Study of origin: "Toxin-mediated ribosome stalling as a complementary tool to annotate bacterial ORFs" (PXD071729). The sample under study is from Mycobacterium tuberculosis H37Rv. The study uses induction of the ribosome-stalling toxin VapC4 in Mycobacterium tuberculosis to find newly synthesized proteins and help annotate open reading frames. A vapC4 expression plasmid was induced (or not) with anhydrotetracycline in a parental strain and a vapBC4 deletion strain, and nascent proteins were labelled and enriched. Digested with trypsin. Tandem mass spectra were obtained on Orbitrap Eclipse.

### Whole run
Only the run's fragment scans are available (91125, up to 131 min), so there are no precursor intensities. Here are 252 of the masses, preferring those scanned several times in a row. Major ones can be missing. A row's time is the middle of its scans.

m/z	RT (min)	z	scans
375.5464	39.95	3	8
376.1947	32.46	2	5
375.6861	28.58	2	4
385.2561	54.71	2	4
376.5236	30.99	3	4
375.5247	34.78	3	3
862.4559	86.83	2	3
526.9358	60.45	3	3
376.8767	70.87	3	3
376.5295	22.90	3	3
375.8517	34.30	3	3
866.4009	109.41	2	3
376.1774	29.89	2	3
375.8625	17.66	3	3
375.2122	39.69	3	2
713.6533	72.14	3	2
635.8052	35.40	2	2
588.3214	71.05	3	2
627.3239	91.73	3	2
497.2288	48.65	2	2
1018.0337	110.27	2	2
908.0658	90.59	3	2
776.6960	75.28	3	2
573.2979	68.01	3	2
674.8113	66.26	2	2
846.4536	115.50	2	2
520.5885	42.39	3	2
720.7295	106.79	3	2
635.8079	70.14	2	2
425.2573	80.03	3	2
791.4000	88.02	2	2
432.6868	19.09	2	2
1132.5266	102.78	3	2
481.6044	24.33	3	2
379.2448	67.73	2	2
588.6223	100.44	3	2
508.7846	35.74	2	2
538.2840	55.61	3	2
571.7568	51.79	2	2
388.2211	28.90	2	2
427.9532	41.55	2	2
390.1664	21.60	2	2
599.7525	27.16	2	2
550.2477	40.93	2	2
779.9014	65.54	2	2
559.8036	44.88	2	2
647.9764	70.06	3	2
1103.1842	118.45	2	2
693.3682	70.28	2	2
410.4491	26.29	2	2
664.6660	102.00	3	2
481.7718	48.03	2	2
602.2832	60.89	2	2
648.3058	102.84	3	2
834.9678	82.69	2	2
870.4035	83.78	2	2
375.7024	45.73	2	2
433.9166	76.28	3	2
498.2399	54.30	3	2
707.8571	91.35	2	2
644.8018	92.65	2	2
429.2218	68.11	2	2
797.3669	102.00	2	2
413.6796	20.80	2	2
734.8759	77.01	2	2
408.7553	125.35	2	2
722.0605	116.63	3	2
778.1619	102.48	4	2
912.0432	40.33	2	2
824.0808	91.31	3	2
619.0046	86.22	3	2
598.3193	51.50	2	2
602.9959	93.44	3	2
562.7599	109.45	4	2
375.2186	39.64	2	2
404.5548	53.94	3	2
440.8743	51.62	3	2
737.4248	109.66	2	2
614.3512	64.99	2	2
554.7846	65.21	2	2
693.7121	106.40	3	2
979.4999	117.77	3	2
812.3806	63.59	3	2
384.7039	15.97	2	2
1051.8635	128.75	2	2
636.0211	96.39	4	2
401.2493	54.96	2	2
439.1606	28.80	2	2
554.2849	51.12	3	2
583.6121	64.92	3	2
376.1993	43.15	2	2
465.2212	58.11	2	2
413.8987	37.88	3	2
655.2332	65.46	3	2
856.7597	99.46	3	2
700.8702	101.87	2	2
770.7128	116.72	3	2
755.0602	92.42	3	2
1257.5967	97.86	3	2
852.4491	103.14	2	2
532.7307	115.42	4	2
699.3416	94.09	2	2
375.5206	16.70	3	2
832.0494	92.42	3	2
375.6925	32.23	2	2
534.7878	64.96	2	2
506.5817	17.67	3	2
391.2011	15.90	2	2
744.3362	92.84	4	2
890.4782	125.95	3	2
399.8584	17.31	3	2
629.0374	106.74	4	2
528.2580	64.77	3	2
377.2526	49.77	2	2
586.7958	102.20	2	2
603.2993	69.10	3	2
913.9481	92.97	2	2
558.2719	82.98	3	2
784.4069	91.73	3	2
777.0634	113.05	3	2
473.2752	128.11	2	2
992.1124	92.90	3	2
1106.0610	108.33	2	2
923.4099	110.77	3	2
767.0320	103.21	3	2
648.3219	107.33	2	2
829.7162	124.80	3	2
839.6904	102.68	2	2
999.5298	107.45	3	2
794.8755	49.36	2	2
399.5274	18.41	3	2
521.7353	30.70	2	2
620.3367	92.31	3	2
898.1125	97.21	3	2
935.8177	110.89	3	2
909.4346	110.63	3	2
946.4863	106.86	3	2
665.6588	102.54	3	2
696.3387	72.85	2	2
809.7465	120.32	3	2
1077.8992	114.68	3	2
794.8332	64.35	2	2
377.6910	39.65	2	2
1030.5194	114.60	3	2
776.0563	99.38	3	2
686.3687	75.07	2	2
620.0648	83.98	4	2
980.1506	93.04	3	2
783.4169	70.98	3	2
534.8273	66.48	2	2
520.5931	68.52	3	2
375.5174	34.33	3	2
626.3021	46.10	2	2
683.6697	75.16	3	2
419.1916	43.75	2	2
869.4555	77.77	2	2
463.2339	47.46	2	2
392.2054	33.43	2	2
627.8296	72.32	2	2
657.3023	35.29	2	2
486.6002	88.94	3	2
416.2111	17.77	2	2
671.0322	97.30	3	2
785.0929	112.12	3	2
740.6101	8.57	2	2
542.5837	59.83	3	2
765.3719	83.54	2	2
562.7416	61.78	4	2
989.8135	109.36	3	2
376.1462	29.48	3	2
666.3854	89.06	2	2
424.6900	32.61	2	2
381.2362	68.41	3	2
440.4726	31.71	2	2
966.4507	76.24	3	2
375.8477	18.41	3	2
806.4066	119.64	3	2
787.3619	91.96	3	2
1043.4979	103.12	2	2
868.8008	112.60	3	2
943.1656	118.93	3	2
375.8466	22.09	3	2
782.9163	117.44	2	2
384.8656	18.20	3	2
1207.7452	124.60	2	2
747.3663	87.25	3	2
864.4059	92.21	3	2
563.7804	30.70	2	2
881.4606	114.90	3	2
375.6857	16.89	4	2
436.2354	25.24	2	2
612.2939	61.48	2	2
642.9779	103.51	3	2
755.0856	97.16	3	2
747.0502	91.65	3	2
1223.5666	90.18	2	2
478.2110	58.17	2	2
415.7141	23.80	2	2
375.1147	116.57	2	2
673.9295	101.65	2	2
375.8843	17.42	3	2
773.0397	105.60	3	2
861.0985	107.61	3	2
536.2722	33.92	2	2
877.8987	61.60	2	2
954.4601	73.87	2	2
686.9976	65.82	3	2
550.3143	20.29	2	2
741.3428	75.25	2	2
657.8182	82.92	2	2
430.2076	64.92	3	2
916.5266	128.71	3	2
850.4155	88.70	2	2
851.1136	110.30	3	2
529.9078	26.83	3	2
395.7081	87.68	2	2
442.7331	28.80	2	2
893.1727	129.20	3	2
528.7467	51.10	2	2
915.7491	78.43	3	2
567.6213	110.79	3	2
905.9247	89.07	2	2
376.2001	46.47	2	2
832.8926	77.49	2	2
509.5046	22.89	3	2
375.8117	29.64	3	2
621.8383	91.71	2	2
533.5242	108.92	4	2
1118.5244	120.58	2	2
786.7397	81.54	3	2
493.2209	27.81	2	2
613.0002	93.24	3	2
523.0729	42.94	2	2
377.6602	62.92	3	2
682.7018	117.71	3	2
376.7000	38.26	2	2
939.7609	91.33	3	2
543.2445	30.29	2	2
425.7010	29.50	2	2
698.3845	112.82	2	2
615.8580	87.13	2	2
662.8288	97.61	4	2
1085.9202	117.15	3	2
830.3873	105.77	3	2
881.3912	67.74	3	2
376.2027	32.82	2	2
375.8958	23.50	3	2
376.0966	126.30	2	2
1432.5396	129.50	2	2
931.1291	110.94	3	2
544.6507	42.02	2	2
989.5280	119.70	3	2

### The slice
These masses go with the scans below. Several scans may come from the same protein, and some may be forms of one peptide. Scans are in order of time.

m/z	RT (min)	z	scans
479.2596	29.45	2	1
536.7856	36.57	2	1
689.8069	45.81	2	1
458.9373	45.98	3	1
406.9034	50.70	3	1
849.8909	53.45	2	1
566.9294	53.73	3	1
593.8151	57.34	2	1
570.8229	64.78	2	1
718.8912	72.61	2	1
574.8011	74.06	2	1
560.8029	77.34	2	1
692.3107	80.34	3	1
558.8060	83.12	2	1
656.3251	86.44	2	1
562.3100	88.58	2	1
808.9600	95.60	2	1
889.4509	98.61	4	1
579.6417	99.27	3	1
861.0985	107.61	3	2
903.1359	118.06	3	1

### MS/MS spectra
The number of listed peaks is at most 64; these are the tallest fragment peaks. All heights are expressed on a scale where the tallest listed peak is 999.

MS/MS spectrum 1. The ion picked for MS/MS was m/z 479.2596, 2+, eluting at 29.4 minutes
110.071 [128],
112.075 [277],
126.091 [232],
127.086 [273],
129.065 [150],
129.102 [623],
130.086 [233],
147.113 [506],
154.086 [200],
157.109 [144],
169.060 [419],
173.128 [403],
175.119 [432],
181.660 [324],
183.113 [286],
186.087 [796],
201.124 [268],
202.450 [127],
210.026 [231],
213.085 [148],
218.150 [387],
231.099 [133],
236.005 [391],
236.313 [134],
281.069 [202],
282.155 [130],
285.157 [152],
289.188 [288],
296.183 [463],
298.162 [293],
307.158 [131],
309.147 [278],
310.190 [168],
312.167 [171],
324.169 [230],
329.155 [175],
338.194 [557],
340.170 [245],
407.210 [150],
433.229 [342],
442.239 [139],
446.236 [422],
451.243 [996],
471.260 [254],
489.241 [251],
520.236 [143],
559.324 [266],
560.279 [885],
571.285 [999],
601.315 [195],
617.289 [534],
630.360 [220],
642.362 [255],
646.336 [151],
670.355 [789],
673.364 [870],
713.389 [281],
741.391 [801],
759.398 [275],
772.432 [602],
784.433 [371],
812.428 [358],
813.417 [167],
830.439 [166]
Ion assignments: 157.11 y1-H2O, 169.06 b2-NH3, 175.12 y1, 186.09 b2, 285.16 b3, 442.24 y8-NH3++, 489.24 y4, 560.28 y5, 673.36 y6, 772.43 y7
Plausible peptides:
1. GQVLAEQGR, 99%
Looks chimeric with: RGDLEVAAK (2+, m/z 479.77): 147.11 y1, 218.15 y2, 289.19 y3, 329.16 b3, 571.29 b5, 670.36 b6, 741.39 b7, 812.43 b8

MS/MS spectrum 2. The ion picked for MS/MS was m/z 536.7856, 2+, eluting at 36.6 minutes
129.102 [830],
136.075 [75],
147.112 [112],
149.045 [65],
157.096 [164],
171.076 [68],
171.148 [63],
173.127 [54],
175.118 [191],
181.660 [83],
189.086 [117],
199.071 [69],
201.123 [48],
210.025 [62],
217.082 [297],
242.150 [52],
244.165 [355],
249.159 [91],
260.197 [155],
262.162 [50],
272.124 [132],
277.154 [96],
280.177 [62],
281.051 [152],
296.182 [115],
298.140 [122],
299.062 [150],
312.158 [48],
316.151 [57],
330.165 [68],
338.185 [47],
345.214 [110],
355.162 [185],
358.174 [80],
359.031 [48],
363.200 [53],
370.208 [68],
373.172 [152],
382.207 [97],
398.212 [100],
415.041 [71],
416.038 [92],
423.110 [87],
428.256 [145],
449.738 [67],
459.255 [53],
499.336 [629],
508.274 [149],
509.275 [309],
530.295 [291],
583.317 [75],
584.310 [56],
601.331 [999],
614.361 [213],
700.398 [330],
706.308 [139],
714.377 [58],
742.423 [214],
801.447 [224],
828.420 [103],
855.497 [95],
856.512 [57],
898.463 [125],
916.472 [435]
Ion assignments: 129.10 a2, 147.11 y1, 157.10 b2, 173.13 TV-CO internal, 201.12 TV internal, 242.15 VAA internal, 244.17 y2, 272.12 b3, 298.14 VDT-H2O internal, 316.15 VDT internal, 345.21 y3, 355.16 b4-H2O, 358.17 AANT internal, 373.17 b4, 449.74 y9-H2O++, 459.26 y4, 508.27 y10++, 530.30 y5, 583.32 y6-H2O, 584.31 y6-NH3, 601.33 y6, 700.40 y7, 801.45 y8, 898.46 y9-H2O, 916.47 y9
Plausible peptides:
1. GVDTVAANTPK, 99%
Looks chimeric with: TDLQDPVKR (2+, m/z 536.29): 175.12 y1, 217.08 b2, 330.17 b3, 499.34 y4, 614.36 y5, 742.42 y6

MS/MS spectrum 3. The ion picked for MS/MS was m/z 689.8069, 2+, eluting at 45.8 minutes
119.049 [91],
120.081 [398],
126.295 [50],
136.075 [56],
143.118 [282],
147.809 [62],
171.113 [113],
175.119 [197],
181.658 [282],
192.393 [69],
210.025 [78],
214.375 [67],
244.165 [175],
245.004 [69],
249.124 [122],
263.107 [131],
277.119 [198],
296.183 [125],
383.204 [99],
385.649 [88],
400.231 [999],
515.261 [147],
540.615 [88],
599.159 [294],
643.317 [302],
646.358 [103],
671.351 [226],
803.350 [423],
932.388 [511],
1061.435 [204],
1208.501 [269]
Ion assignments: 120.08 immonium F, 143.12 a2, 171.11 b2, 175.12 y1, 249.12 FE-CO internal, 277.12 FE internal, 383.20 y3-NH3, 400.23 y3, 515.26 y4, 643.32 y6, 803.35 y7, 932.39 y8, 1061.44 y9, 1208.50 y10
Plausible peptides:
1. AVFEEC[Carbamidomethyl]GADPQR, 99%

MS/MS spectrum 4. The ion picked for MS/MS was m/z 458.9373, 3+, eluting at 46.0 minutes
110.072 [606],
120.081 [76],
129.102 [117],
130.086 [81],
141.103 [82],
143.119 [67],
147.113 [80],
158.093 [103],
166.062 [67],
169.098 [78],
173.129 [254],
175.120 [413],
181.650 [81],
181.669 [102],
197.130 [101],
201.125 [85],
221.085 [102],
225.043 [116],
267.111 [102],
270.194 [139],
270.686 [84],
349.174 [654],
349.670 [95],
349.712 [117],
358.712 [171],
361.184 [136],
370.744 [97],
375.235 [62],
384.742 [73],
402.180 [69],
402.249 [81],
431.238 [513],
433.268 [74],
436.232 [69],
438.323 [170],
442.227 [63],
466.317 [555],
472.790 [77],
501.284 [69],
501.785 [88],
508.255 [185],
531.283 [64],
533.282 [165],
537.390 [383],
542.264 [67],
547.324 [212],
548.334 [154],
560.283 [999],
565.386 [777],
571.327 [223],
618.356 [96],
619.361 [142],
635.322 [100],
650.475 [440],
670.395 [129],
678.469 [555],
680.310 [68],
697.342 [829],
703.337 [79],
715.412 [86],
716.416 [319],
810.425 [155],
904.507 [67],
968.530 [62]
Ion assignments: 110.07 immonium H, 158.09 y1-NH3, 175.12 y1, 197.13 PV internal, 267.11 HE internal, 270.19 b2, 349.17 y6++, 431.24 y4, 438.32 a4, 466.32 b4, 472.79 b8++, 537.39 a5, 560.28 y5, 565.39 b5, 650.48 a6, 678.47 b6, 680.31 y6-NH3, 697.34 y6, 810.43 y7
Plausible peptides:
1. RIPVVIHEANAR, 99%

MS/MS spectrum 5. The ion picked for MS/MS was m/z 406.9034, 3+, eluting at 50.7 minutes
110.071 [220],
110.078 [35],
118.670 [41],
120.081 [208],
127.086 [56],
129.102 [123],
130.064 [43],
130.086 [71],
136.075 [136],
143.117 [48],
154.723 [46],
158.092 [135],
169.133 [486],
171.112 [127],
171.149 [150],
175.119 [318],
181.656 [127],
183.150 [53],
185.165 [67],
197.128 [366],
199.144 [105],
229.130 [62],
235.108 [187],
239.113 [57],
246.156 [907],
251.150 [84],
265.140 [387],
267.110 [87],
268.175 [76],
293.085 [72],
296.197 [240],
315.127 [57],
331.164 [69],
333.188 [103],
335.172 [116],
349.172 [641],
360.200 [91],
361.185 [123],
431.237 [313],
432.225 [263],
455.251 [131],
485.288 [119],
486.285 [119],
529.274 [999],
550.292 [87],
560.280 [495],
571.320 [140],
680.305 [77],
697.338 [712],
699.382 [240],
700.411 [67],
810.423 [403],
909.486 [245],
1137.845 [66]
Compared with scan 4, the neutral mass is about 156.10 Da lighter. Recurring here: that scan's y1, y4, y5, y6, y6++ and y7.
Ion assignments: 110.07 immonium H, 158.09 y1-NH3, 169.13 PV-CO internal, 171.15 VV-CO internal, 175.12 y1, 183.15 a2, 197.13 PV internal, 199.14 VV internal, 229.13 y2-NH3, 239.11 HE-CO internal, 246.16 y2, 251.15 IH internal, 267.11 HE internal, 296.20 PVV internal, 349.17 y6++, 360.20 y3, 431.24 y4, 455.25 y8++, 560.28 y5, 680.31 y6-NH3, 697.34 y6, 810.42 y7, 909.49 y8
Plausible peptides:
1. IPVVIHEANAR, 99%

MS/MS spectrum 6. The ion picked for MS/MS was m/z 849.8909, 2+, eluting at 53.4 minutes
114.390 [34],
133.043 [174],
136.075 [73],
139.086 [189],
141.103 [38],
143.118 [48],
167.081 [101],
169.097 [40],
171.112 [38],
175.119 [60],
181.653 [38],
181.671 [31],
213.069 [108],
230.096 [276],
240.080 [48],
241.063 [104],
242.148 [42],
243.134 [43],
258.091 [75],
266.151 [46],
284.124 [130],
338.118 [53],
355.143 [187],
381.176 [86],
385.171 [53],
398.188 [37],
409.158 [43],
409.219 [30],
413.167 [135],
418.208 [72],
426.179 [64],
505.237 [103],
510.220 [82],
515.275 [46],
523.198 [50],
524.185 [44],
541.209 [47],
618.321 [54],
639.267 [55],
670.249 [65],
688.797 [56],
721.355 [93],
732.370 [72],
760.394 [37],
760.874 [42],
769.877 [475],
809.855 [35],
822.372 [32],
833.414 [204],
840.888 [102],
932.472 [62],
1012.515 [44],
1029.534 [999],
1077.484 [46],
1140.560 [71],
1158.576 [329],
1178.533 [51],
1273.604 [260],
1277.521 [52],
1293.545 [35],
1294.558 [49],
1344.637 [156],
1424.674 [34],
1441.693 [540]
Ion assignments: 133.04 a1, 141.10 PA-CO internal, 169.10 PA internal, 175.12 y1, 230.10 a2, 240.08 b2-H2O, 258.09 b2, 266.15 PPA internal, 284.12 PAD internal, 355.14 b3, 381.18 PPAD internal, 398.19 a4, 413.17 PADE internal, 418.21 y4, 426.18 b4, 505.24 y5, 510.22 PPADE internal, 515.28 y10++, 523.20 b5-H2O, 541.21 b5, 618.32 y6, 670.25 b6, 721.36 y14++, 732.37 y7, 760.87 y15-H2O++, 769.88 y15++, 833.41 y8, 840.89 p-H2O++, 932.47 y9, 1012.52 y10-NH3, 1029.53 y10, 1140.56 y11-H2O, 1158.58 y11, 1273.60 y12, 1344.64 y13, 1424.67 y14-NH3, 1441.69 y14
Plausible peptides:
1. C[Carbamidomethyl]PPADEPVTNLSGGER, 99%

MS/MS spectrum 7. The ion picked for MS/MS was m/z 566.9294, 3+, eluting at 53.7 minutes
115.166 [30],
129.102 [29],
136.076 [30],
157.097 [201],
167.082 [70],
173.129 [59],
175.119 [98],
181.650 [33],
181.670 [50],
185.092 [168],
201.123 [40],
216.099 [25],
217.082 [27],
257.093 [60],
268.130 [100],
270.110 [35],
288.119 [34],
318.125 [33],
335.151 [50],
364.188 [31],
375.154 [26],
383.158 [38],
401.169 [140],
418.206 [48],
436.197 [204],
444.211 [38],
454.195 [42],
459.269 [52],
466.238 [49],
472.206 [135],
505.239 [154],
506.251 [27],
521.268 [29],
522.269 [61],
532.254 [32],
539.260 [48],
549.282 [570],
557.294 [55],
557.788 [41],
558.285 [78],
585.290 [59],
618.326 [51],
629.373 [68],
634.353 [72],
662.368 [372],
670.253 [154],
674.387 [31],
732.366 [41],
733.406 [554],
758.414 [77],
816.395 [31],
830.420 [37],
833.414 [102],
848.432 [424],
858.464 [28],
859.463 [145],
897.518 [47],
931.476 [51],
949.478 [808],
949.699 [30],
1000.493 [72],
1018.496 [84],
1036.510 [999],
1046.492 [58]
Same neutral mass as scan 6, in a different charge state and at about the same time. The peaks in common include that scan's b6, y1, y4, y5, y6, y7 and y8.
Ion assignments: 175.12 y1, 418.21 y4, 505.24 y5, 618.33 y6, 670.25 b6, 732.37 y7, 816.40 y8-NH3, 833.41 y8
Plausible peptides:
1. C[Carbamidomethyl]PPADEPVTNLSGGER, 90%

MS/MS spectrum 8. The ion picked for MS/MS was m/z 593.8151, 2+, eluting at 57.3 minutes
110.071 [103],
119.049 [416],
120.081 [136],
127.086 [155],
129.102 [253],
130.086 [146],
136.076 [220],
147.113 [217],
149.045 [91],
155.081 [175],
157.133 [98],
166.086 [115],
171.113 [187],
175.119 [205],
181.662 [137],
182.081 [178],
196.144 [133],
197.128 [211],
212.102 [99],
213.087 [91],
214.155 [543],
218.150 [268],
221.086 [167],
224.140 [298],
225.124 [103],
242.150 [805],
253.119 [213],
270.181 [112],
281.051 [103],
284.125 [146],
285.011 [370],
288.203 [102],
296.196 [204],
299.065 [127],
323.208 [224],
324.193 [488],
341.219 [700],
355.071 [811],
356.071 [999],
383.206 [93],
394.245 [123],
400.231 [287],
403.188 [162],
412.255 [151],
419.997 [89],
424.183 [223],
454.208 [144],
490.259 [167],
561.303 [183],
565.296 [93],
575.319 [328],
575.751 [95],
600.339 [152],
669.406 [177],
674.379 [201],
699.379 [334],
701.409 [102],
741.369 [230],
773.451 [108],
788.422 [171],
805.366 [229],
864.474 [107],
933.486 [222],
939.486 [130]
Ion assignments: 127.09 a2, 129.10 y1-H2O, 130.09 y1-NH3, 147.11 y1, 155.08 b2, 490.26 y6, 561.30 y7, 565.30 y12++, 674.38 y8, 773.45 y9, 933.49 y10
Plausible peptides:
1. GPVC[Carbamidomethyl]VLAGAGTGK, 90%

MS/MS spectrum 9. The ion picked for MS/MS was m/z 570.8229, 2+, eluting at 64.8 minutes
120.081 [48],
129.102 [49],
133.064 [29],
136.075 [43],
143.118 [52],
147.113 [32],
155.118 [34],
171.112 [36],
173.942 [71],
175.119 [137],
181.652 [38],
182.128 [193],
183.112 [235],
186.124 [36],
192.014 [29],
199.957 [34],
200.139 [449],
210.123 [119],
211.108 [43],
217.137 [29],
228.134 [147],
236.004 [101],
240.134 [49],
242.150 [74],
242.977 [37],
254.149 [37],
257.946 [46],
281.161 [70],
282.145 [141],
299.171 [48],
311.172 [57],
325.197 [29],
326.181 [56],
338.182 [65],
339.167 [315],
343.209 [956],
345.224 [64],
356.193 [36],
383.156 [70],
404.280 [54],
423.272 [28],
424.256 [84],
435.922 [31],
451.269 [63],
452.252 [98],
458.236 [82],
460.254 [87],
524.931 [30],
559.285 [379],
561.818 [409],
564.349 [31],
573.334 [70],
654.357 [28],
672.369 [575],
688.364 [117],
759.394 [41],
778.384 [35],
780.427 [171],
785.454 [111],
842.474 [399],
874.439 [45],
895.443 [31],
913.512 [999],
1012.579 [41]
Ion assignments: 143.12 VA-CO internal, 171.11 VA internal, 175.12 y1, 200.14 a2, 210.12 b2-H2O, 211.11 b2-NH3, 228.13 b2, 242.15 AGL internal, 281.16 b3-H2O, 282.15 b3-NH3, 299.17 b3, 325.20 y3-H2O, 326.18 y3-NH3, 338.18 b4-H2O, 339.17 b4-NH3, 343.21 y3, 356.19 b4, 451.27 b5-H2O, 452.25 b5-NH3, 458.24 y4, 559.29 y5, 561.82 p-H2O++, 564.35 b6-H2O, 654.36 y6-H2O, 672.37 y6, 780.43 b8-H2O, 785.45 y7, 842.47 y8, 913.51 y9, 1012.58 y10
Plausible peptides:
1. QVAGLLTDPAR, 99%

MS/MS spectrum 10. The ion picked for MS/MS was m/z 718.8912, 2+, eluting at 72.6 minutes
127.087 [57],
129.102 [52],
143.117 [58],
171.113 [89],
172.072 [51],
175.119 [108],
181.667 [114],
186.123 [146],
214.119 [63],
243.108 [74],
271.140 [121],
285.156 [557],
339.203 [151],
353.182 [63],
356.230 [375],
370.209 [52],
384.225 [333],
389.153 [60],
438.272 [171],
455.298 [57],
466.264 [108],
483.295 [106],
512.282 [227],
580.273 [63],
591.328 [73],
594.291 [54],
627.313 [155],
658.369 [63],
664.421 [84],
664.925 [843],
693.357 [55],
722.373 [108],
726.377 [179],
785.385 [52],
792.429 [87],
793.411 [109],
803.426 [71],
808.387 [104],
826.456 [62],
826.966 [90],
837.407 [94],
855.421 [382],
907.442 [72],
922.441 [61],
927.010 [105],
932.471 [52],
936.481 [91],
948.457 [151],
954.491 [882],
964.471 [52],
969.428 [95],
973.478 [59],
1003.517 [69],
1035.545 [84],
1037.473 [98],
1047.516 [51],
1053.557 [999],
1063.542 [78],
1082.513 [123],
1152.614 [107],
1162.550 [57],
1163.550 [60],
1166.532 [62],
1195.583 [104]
Ion assignments: 129.10 y1-H2O, 143.12 a2, 171.11 b2, 172.07 GN internal, 186.12 NV-CO internal, 214.12 NV internal, 271.14 GNV internal, 285.16 b3, 356.23 a4, 370.21 GNVV internal, 384.23 b4, 455.30 a5, 466.26 b5-NH3, 483.30 b5, 512.28 y4, 627.31 y5, 726.38 y6, 837.41 y7-H2O, 855.42 y7, 936.48 y8-H2O, 954.49 y8, 1035.55 y9-H2O, 1053.56 y9
Plausible peptides:
1. LGNVVVEVDHLDK, 99%
Looks chimeric with: GLTEDEAMAM[Oxidation]VVR (2+, m/z 719.34): 175.12 y1, 591.33 y5, 722.37 y6, 793.41 y7, 1037.47 y9

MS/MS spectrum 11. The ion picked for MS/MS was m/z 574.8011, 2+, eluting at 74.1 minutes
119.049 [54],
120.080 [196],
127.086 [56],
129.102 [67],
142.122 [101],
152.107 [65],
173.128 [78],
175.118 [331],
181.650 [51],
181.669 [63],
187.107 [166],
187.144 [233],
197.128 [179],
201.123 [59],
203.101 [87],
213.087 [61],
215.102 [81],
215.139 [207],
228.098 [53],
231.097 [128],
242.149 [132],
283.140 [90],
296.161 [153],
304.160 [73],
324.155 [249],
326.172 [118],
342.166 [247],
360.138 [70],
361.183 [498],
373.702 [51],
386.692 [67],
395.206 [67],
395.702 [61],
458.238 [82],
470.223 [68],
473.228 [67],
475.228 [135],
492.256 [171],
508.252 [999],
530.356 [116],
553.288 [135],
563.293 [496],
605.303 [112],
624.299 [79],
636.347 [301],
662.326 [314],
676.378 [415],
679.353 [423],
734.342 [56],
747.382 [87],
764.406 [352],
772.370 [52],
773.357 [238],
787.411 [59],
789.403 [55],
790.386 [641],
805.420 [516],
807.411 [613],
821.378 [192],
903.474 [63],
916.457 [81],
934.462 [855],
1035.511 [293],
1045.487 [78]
Ion assignments: 175.12 y1, 187.14 a2, 197.13 b2-H2O, 215.14 b2, 326.17 b3-H2O, 360.14 TEE internal, 473.23 b4, 475.23 y3-NH3, 492.26 y3, 563.29 y4, 676.38 y5, 787.41 y6-H2O, 805.42 y6, 916.46 y7-H2O, 934.46 y7, 1035.51 y8
Plausible peptides:
1. LTEELAW[Dioxidation]VR, 90%

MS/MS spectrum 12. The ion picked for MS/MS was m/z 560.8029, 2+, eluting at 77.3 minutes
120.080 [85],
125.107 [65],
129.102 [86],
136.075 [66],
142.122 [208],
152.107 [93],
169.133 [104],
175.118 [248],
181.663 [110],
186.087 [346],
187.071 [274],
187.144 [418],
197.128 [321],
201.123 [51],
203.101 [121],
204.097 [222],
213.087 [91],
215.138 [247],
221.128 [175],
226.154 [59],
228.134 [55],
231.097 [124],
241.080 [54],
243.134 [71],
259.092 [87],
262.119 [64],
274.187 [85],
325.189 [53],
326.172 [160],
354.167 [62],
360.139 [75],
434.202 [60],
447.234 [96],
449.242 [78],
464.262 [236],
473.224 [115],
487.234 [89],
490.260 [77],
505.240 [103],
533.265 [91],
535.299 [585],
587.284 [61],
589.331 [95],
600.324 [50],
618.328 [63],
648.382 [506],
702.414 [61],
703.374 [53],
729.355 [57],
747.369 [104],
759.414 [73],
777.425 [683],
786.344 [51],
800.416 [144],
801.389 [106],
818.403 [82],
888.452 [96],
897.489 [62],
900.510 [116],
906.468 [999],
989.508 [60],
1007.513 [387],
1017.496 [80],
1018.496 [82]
Against scan 11, this peptide measures about 28.00 Da lighter. Recurring here: scan 11's b2, b4 and y1. Shifted by that mass: scan 11's y3 to 464.26, y4 to 535.30, y5 to 648.38, y6 to 777.43, y7 to 906.47.
Ion assignments: 175.12 y1, 187.14 a2, 197.13 b2-H2O, 203.10 TE-CO internal, 213.09 TE-H2O internal, 215.14 b2, 231.10 TE internal, 241.08 EE-H2O internal, 243.13 EL internal, 259.09 EE internal, 262.12 AW[Trp->Kynurenin] internal, 274.19 y2, 326.17 b3-H2O, 360.14 TEE internal, 447.23 y3-NH3, 464.26 y3, 473.22 b4, 535.30 y4, 648.38 y5, 759.41 y6-H2O, 777.43 y6, 888.45 y7-H2O, 906.47 y7, 989.51 y8-H2O, 1007.51 y8
Plausible peptides:
1. LTEELAW[Trp->Kynurenin]VR, 90%

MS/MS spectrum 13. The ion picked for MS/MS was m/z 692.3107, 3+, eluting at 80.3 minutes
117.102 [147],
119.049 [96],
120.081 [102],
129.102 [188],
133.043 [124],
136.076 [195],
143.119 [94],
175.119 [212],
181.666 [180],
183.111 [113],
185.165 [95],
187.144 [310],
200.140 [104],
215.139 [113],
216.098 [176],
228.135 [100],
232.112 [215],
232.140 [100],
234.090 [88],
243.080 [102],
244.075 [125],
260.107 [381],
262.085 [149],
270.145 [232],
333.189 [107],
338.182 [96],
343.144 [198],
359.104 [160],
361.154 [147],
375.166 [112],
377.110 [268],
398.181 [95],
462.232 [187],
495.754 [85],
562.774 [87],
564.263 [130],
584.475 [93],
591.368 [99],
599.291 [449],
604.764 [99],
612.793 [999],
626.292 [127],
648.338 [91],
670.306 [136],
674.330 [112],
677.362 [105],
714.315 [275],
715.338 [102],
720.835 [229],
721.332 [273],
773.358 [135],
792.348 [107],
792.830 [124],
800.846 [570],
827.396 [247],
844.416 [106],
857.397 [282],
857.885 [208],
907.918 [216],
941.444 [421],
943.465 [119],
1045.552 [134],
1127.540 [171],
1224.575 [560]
Ion assignments: 133.04 immonium C(cam), 175.12 y1, 187.14 TI-CO internal, 200.14 NL-CO internal, 215.14 TI internal, 228.14 NL internal, 232.11 a2, 232.14 y2, 234.09 C[Carbamidomethyl]T-CO internal, 244.08 C[Carbamidomethyl]T-H2O internal, 260.11 b2, 262.09 C[Carbamidomethyl]T internal, 333.19 y3, 343.14 b3-H2O, 359.10 C[Carbamidomethyl]TD-H2O internal, 361.15 b3, 377.11 C[Carbamidomethyl]TD internal, 398.18 PWN internal, 462.23 y4, 564.26 y9++, 599.29 y5, 612.79 y10++, 626.29 PWNLD internal, 670.31 y11++, 714.32 y6, 720.84 y12++, 721.33 y12++ isotope, 800.85 y13++, 827.40 y7, 857.40 y14++, 907.92 y15++, 941.44 y8, 1224.58 y10
Plausible peptides:
1. VC[Carbamidomethyl]TIC[Carbamidomethyl]TDPWNLDHETGR as its M+1 isotope, 99%

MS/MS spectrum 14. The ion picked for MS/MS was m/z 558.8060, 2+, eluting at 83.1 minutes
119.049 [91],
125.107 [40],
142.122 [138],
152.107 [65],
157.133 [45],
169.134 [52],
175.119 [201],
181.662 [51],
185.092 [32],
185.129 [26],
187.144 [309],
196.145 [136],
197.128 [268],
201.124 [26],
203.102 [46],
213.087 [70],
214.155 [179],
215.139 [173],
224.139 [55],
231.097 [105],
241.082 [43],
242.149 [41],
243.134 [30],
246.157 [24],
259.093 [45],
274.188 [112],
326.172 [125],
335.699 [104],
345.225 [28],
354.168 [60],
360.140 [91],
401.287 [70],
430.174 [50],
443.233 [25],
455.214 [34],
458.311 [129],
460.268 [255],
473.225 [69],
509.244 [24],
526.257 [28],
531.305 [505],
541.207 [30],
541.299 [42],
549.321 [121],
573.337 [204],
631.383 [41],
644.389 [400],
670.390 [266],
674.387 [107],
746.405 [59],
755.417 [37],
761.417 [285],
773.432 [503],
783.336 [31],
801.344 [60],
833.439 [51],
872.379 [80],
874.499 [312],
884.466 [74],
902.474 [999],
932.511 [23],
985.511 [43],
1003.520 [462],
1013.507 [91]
Relative to scan 12, the neutral mass is about 3.99 Da lighter. Recurring here: that scan's b2, b4, y1 and y2. Moved by the same mass: that scan's y3 to 460.27, y4 to 531.31, y5 to 644.39, y6 to 773.43, y7 to 902.47.
Ion assignments: 157.13 LA-CO internal, 175.12 y1, 185.13 LA internal, 187.14 a2, 197.13 b2-H2O, 203.10 TE-CO internal, 213.09 TE-H2O internal, 215.14 b2, 231.10 TE internal, 241.08 EE-H2O internal, 243.13 EL internal, 259.09 EE internal, 274.19 y2, 326.17 b3-H2O, 360.14 TEE internal, 455.21 b4-H2O, 460.27 y3, 473.23 b4, 531.31 y4, 644.39 y5, 755.42 y6-H2O, 773.43 y6, 884.47 y7-H2O, 902.47 y7, 985.51 y8-H2O, 1003.52 y8
Plausible peptides:
1. LTEELAWVR, 99%
Looks chimeric with: EYHELEAMPDLVAR (3+, m/z 558.27): 246.16 y2, 345.23 y3, 430.17 b3, 458.31 y4, 573.34 y5, 670.39 y6, 801.34 b6, 872.38 b7

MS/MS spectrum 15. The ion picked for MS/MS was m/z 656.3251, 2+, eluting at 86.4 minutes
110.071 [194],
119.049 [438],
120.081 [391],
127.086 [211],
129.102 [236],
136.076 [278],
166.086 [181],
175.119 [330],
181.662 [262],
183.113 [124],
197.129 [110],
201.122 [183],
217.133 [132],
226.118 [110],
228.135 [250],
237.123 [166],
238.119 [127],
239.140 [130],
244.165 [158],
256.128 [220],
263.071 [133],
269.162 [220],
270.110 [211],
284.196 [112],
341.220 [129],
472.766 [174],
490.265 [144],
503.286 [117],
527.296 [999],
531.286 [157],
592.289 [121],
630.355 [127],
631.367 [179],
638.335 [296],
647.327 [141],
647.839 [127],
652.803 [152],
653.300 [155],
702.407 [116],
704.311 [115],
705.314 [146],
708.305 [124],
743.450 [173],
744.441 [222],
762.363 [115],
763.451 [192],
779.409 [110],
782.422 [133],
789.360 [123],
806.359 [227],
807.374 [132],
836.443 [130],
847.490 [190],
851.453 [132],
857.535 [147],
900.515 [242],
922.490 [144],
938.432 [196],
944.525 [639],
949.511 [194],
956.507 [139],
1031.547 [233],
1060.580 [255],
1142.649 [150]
Ion assignments: 120.08 immonium F, 175.12 y1, 263.07 b2, 503.29 y4, 763.45 y6, 949.51 y8, 1031.55 y9-NH3
Plausible peptides:
1. M[Oxidation]DVDAFLLTNR as its M+1 isotope, 65%

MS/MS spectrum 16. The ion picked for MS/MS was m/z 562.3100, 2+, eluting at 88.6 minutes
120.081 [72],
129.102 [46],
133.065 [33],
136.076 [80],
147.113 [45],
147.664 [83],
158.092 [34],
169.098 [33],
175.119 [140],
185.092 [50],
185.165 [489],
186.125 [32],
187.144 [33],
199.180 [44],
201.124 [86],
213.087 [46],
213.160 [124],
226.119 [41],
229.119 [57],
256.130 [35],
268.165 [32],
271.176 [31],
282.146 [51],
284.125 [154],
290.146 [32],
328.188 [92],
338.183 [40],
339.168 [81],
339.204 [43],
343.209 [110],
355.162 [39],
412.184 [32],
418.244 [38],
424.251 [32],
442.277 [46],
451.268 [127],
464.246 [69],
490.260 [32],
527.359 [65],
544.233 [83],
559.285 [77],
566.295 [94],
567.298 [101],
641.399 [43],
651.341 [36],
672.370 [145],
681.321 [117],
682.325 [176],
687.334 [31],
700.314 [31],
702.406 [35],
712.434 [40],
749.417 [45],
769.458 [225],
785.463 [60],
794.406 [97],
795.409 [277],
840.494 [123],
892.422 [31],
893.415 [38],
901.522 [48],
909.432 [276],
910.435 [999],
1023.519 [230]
Relative to scan 9, the neutral mass is about 17.03 Da lighter. Shared peaks include that scan's y1, y3, y5 and y6. Moved by the same mass: that scan's b3 to 282.15, b4 to 339.17.
Ion assignments: 158.09 y1-NH3, 175.12 y1, 282.15 b3, 339.17 b4, 343.21 y3, 559.29 y5, 672.37 y6
Plausible peptides:
1. [Gln->pyro-Glu]-QVAGLLTDPAR, 90%
Looks chimeric with: VLDIDDLYR (2+, m/z 561.30): 213.16 b2, 328.19 b3, 338.18 y2, 451.27 y3, 566.30 y4, 681.32 y5, 794.41 y6, 909.43 y7

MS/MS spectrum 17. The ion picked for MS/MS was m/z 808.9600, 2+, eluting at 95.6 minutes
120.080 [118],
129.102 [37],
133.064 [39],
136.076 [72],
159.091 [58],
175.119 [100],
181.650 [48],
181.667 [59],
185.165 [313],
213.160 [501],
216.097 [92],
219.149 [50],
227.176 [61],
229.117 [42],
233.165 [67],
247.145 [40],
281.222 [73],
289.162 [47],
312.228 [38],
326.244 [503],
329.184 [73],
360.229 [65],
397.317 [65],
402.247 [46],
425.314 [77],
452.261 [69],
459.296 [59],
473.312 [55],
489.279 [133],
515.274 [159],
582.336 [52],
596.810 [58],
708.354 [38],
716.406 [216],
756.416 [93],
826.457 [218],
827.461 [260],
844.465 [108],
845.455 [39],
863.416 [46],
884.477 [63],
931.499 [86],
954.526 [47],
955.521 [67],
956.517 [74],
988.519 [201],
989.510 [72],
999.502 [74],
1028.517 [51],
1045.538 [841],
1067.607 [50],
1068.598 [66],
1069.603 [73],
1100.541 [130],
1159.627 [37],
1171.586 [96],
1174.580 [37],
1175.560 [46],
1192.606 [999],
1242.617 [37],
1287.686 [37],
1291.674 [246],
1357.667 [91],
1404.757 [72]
Ion assignments: 120.08 immonium F, 175.12 y1, 185.17 a2, 213.16 b2, 216.10 SQ internal, 219.15 VF-CO internal, 227.18 LL internal, 247.15 VF internal, 289.16 y2, 326.24 b3, 360.23 LVF internal, 397.32 a4, 402.25 y3, 425.31 b4, 473.31 LLVF internal, 489.28 y4, 596.81 y12++, 716.41 y7, 826.46 y8-H2O, 844.47 y8, 931.50 y9, 988.52 y10, 1028.52 y11-NH3, 1045.54 y11, 1192.61 y12, 1291.67 y13, 1404.76 y14
Plausible peptides:
1. VLLVFGGSQGAVSLNR, 99%
Looks chimeric with: FLDAATDQGPAGWLR (2+, m/z 809.40): 756.42 y7, 884.48 y8, 999.50 y9, 1171.59 y11, 1242.62 y12

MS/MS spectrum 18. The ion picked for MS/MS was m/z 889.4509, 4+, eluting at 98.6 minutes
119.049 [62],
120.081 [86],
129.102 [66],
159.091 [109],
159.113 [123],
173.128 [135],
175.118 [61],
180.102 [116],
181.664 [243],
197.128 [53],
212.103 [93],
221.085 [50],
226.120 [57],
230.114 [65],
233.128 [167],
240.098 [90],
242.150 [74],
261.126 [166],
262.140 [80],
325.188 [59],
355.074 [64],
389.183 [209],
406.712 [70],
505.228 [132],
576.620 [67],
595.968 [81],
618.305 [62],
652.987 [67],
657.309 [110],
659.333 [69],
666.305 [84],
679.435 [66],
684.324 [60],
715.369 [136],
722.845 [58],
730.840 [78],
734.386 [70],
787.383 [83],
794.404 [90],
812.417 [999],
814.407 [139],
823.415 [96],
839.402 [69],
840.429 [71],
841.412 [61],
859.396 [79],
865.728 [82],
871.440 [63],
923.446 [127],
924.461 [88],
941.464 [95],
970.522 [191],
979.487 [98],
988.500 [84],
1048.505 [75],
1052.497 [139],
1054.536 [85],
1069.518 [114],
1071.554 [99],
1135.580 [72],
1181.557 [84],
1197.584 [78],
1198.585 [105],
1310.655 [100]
Ion assignments: 120.08 immonium F, 129.10 y1-H2O, 197.13 b2-CH4SO, 212.10 PN internal, 230.11 ATG internal, 233.13 a2, 242.15 LQ internal, 261.13 b2, 262.14 y2, 325.19 b4-CH4SO, 389.18 b4, 406.71 y7++, 505.23 y4, 618.31 y5, 657.31 b13++, 715.37 y6, 730.84 b14++, 787.38 b15++, 794.40 y7-H2O, 812.42 y7, 814.41 b16-NH3++, 923.45 y8-H2O, 941.46 y8, 979.49 b20-NH3++, 1052.50 y9-NH3, 1069.52 y9, 1197.58 y10, 1198.59 y10 isotope, 1310.66 y11
Plausible peptides:
1. IM[Oxidation]AGLDKPNNGDAFLATGATVGILQQEPPLNEDK as its M+1 isotope, 90%

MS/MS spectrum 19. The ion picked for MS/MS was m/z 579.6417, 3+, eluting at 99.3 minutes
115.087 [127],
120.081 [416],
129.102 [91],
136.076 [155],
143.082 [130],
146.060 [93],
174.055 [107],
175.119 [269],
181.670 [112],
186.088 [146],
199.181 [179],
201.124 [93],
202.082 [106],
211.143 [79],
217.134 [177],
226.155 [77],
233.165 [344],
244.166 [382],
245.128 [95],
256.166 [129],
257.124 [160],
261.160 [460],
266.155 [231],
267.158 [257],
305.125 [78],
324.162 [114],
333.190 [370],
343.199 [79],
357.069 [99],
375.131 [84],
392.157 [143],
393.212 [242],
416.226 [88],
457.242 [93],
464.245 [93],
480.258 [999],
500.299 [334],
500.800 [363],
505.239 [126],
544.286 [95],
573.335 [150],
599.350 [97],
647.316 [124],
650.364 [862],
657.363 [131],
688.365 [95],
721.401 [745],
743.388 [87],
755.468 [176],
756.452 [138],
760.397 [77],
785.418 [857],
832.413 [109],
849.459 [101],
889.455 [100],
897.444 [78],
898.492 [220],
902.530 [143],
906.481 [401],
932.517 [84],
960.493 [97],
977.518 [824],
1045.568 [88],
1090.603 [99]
Ion assignments: 115.09 a2, 120.08 immonium F, 143.08 b2, 175.12 y1, 186.09 GQ internal, 201.12 LS internal, 202.08 SN internal, 256.17 b3, 257.12 AGQ internal, 305.13 NW[Trp->Kynurenin] internal, 333.19 y3, 343.20 b4, 392.16 SNW[Trp->Kynurenin] internal, 416.23 y8-H2O++, 457.24 b5, 480.26 y4, 505.24 LSNW[Trp->Kynurenin] internal, 647.32 b6, 650.36 y6, 721.40 y7, 760.40 b7, 849.46 y8, 889.46 y9-NH3, 906.48 y9, 960.49 y10-NH3, 977.52 y10, 1090.60 y11
Plausible peptides:
1. AALSNW[Trp->Kynurenin]IAGQAAVFGTR, 90%

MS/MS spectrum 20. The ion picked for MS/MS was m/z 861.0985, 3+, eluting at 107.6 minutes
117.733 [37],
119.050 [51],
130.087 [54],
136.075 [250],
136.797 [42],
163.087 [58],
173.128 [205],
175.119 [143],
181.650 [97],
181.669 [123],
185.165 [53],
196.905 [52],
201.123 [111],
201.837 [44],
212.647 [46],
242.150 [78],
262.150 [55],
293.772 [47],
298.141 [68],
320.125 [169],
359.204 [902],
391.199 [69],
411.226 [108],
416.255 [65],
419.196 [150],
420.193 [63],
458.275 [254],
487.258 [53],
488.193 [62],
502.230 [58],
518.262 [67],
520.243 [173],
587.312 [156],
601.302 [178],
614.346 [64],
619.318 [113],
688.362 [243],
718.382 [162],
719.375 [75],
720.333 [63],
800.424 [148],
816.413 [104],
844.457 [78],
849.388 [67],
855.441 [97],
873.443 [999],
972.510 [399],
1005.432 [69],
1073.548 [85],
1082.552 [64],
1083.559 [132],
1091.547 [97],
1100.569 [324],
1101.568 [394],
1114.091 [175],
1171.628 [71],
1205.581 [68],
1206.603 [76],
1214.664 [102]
Ion assignments: 136.08 immonium Y, 173.13 a2, 175.12 y1, 201.12 b2, 242.15 IQ internal, 262.15 y2, 320.13 W[Trp->Kynurenin]E internal, 359.20 y3, 391.20 b3, 419.20 VW[Trp->Kynurenin]E internal, 458.28 y4, 502.23 b4-H2O, 518.26 VW[Trp->Kynurenin]EV internal, 520.24 b4, 587.31 y5, 601.30 b5-H2O, 619.32 b5, 688.36 y6, 718.38 b6, 816.41 y7, 855.44 y8-H2O, 873.44 y8, 972.51 y9, 1082.55 y10-H2O, 1083.56 y10-NH3, 1100.57 y10, 1101.57 y10 isotope, 1205.58 b11
Plausible peptides:
1. TVW[Trp->Kynurenin]EVVSDGLDYIQVGQTEVPSR, 90%

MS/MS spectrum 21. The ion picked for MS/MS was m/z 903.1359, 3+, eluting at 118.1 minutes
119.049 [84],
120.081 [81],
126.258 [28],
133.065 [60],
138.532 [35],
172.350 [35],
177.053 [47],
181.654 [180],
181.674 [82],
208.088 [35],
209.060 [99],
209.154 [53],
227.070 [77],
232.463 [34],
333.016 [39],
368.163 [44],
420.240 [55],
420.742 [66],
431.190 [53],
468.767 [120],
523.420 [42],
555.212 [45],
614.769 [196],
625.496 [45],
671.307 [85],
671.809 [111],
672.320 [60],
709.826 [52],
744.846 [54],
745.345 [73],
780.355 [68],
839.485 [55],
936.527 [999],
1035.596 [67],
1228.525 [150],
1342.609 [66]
Ion assignments: 120.08 immonium F, 420.24 y9++, 431.19 PAFD internal, 468.77 y10++, 614.77 b11++, 671.31 b12++, 671.81 b12++ isotope, 744.85 b13++, 745.35 b13++ isotope, 780.36 b14++, 839.49 y9, 936.53 y10, 1035.60 y11, 1228.53 b11
Plausible peptides:
1. AAHPYEEPAFDIFALVPPPVGSGLGR, 90%

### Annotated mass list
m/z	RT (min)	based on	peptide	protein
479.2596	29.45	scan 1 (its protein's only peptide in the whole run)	GQVLAEQGR	Possible conserved transmembrane protein (O69662) (rests on one peptide)
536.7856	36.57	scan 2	GVDTVAANTPK	Rv2230c
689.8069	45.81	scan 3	AVFEEC[Carbamidomethyl]GADPQR	rmlD
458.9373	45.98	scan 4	RIPVVIHEANAR	murG
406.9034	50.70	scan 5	IPVVIHEANAR	murG
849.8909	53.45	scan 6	C[Carbamidomethyl]PPADEPVTNLSGGER	ettA
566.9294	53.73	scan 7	C[Carbamidomethyl]PPADEPVTNLSGGER	ettA
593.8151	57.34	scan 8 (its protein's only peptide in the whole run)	GPVC[Carbamidomethyl]VLAGAGTGK	uvrD2 (rests on one peptide)
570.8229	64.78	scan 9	QVAGLLTDPAR	murG
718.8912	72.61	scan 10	LGNVVVEVDHLDK	ettA
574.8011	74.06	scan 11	LTEELAW[Dioxidation]VR	ettA
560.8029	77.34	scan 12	LTEELAW[Trp->Kynurenin]VR	ettA
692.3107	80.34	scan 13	VC[Carbamidomethyl]TIC[Carbamidomethyl]TDPWNLDHETGR as its M+1 isotope	Rv2230c
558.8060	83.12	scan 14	LTEELAWVR	ettA
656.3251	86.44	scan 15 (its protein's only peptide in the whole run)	M[Oxidation]DVDAFLLTNR as its M+1 isotope (uncertain)	Possible conserved transmembrane protein (O69662), if the peptide is right (rests on one peptide)
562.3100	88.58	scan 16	[Gln->pyro-Glu]-QVAGLLTDPAR	murG
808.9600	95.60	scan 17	VLLVFGGSQGAVSLNR	murG
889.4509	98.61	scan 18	IM[Oxidation]AGLDKPNNGDAFLATGATVGILQQEPPLNEDK as its M+1 isotope	ettA
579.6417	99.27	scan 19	AALSNW[Trp->Kynurenin]IAGQAAVFGTR	Rv1856c
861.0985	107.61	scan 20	TVW[Trp->Kynurenin]EVVSDGLDYIQVGQTEVPSR	ettA
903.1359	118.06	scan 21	AAHPYEEPAFDIFALVPPPVGSGLGR	Rv2230c

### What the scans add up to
- Scans 2, 13 and 21: 3 peptides of GTP cyclohydrolase 1 type 2 homolog (Rv2230c, P9WFM1). These scans cover residues 71-81, 219-244 and 360-376 of its 379 residues.
- Scans 4, 5, 9, 16 and 17: 4 peptides of UDP-N-acetylglucosamine--N-acetylmuramyl-(pentapeptide) pyrophosphoryl-undecaprenol N-acetylglucosamine transferase (murG, P9WJK9). These scans cover residues 158-169, 231-246 and 363-373 of its 410 residues.
- Scans 6, 7, 10, 11, 12, 14, 18 and 20: 5 peptides of Energy-dependent translational throttle protein EttA (ettA, P9WQK3). These scans cover residues 50-83, 150-165, 266-274, 317-329 and 401-423 of its 558 residues.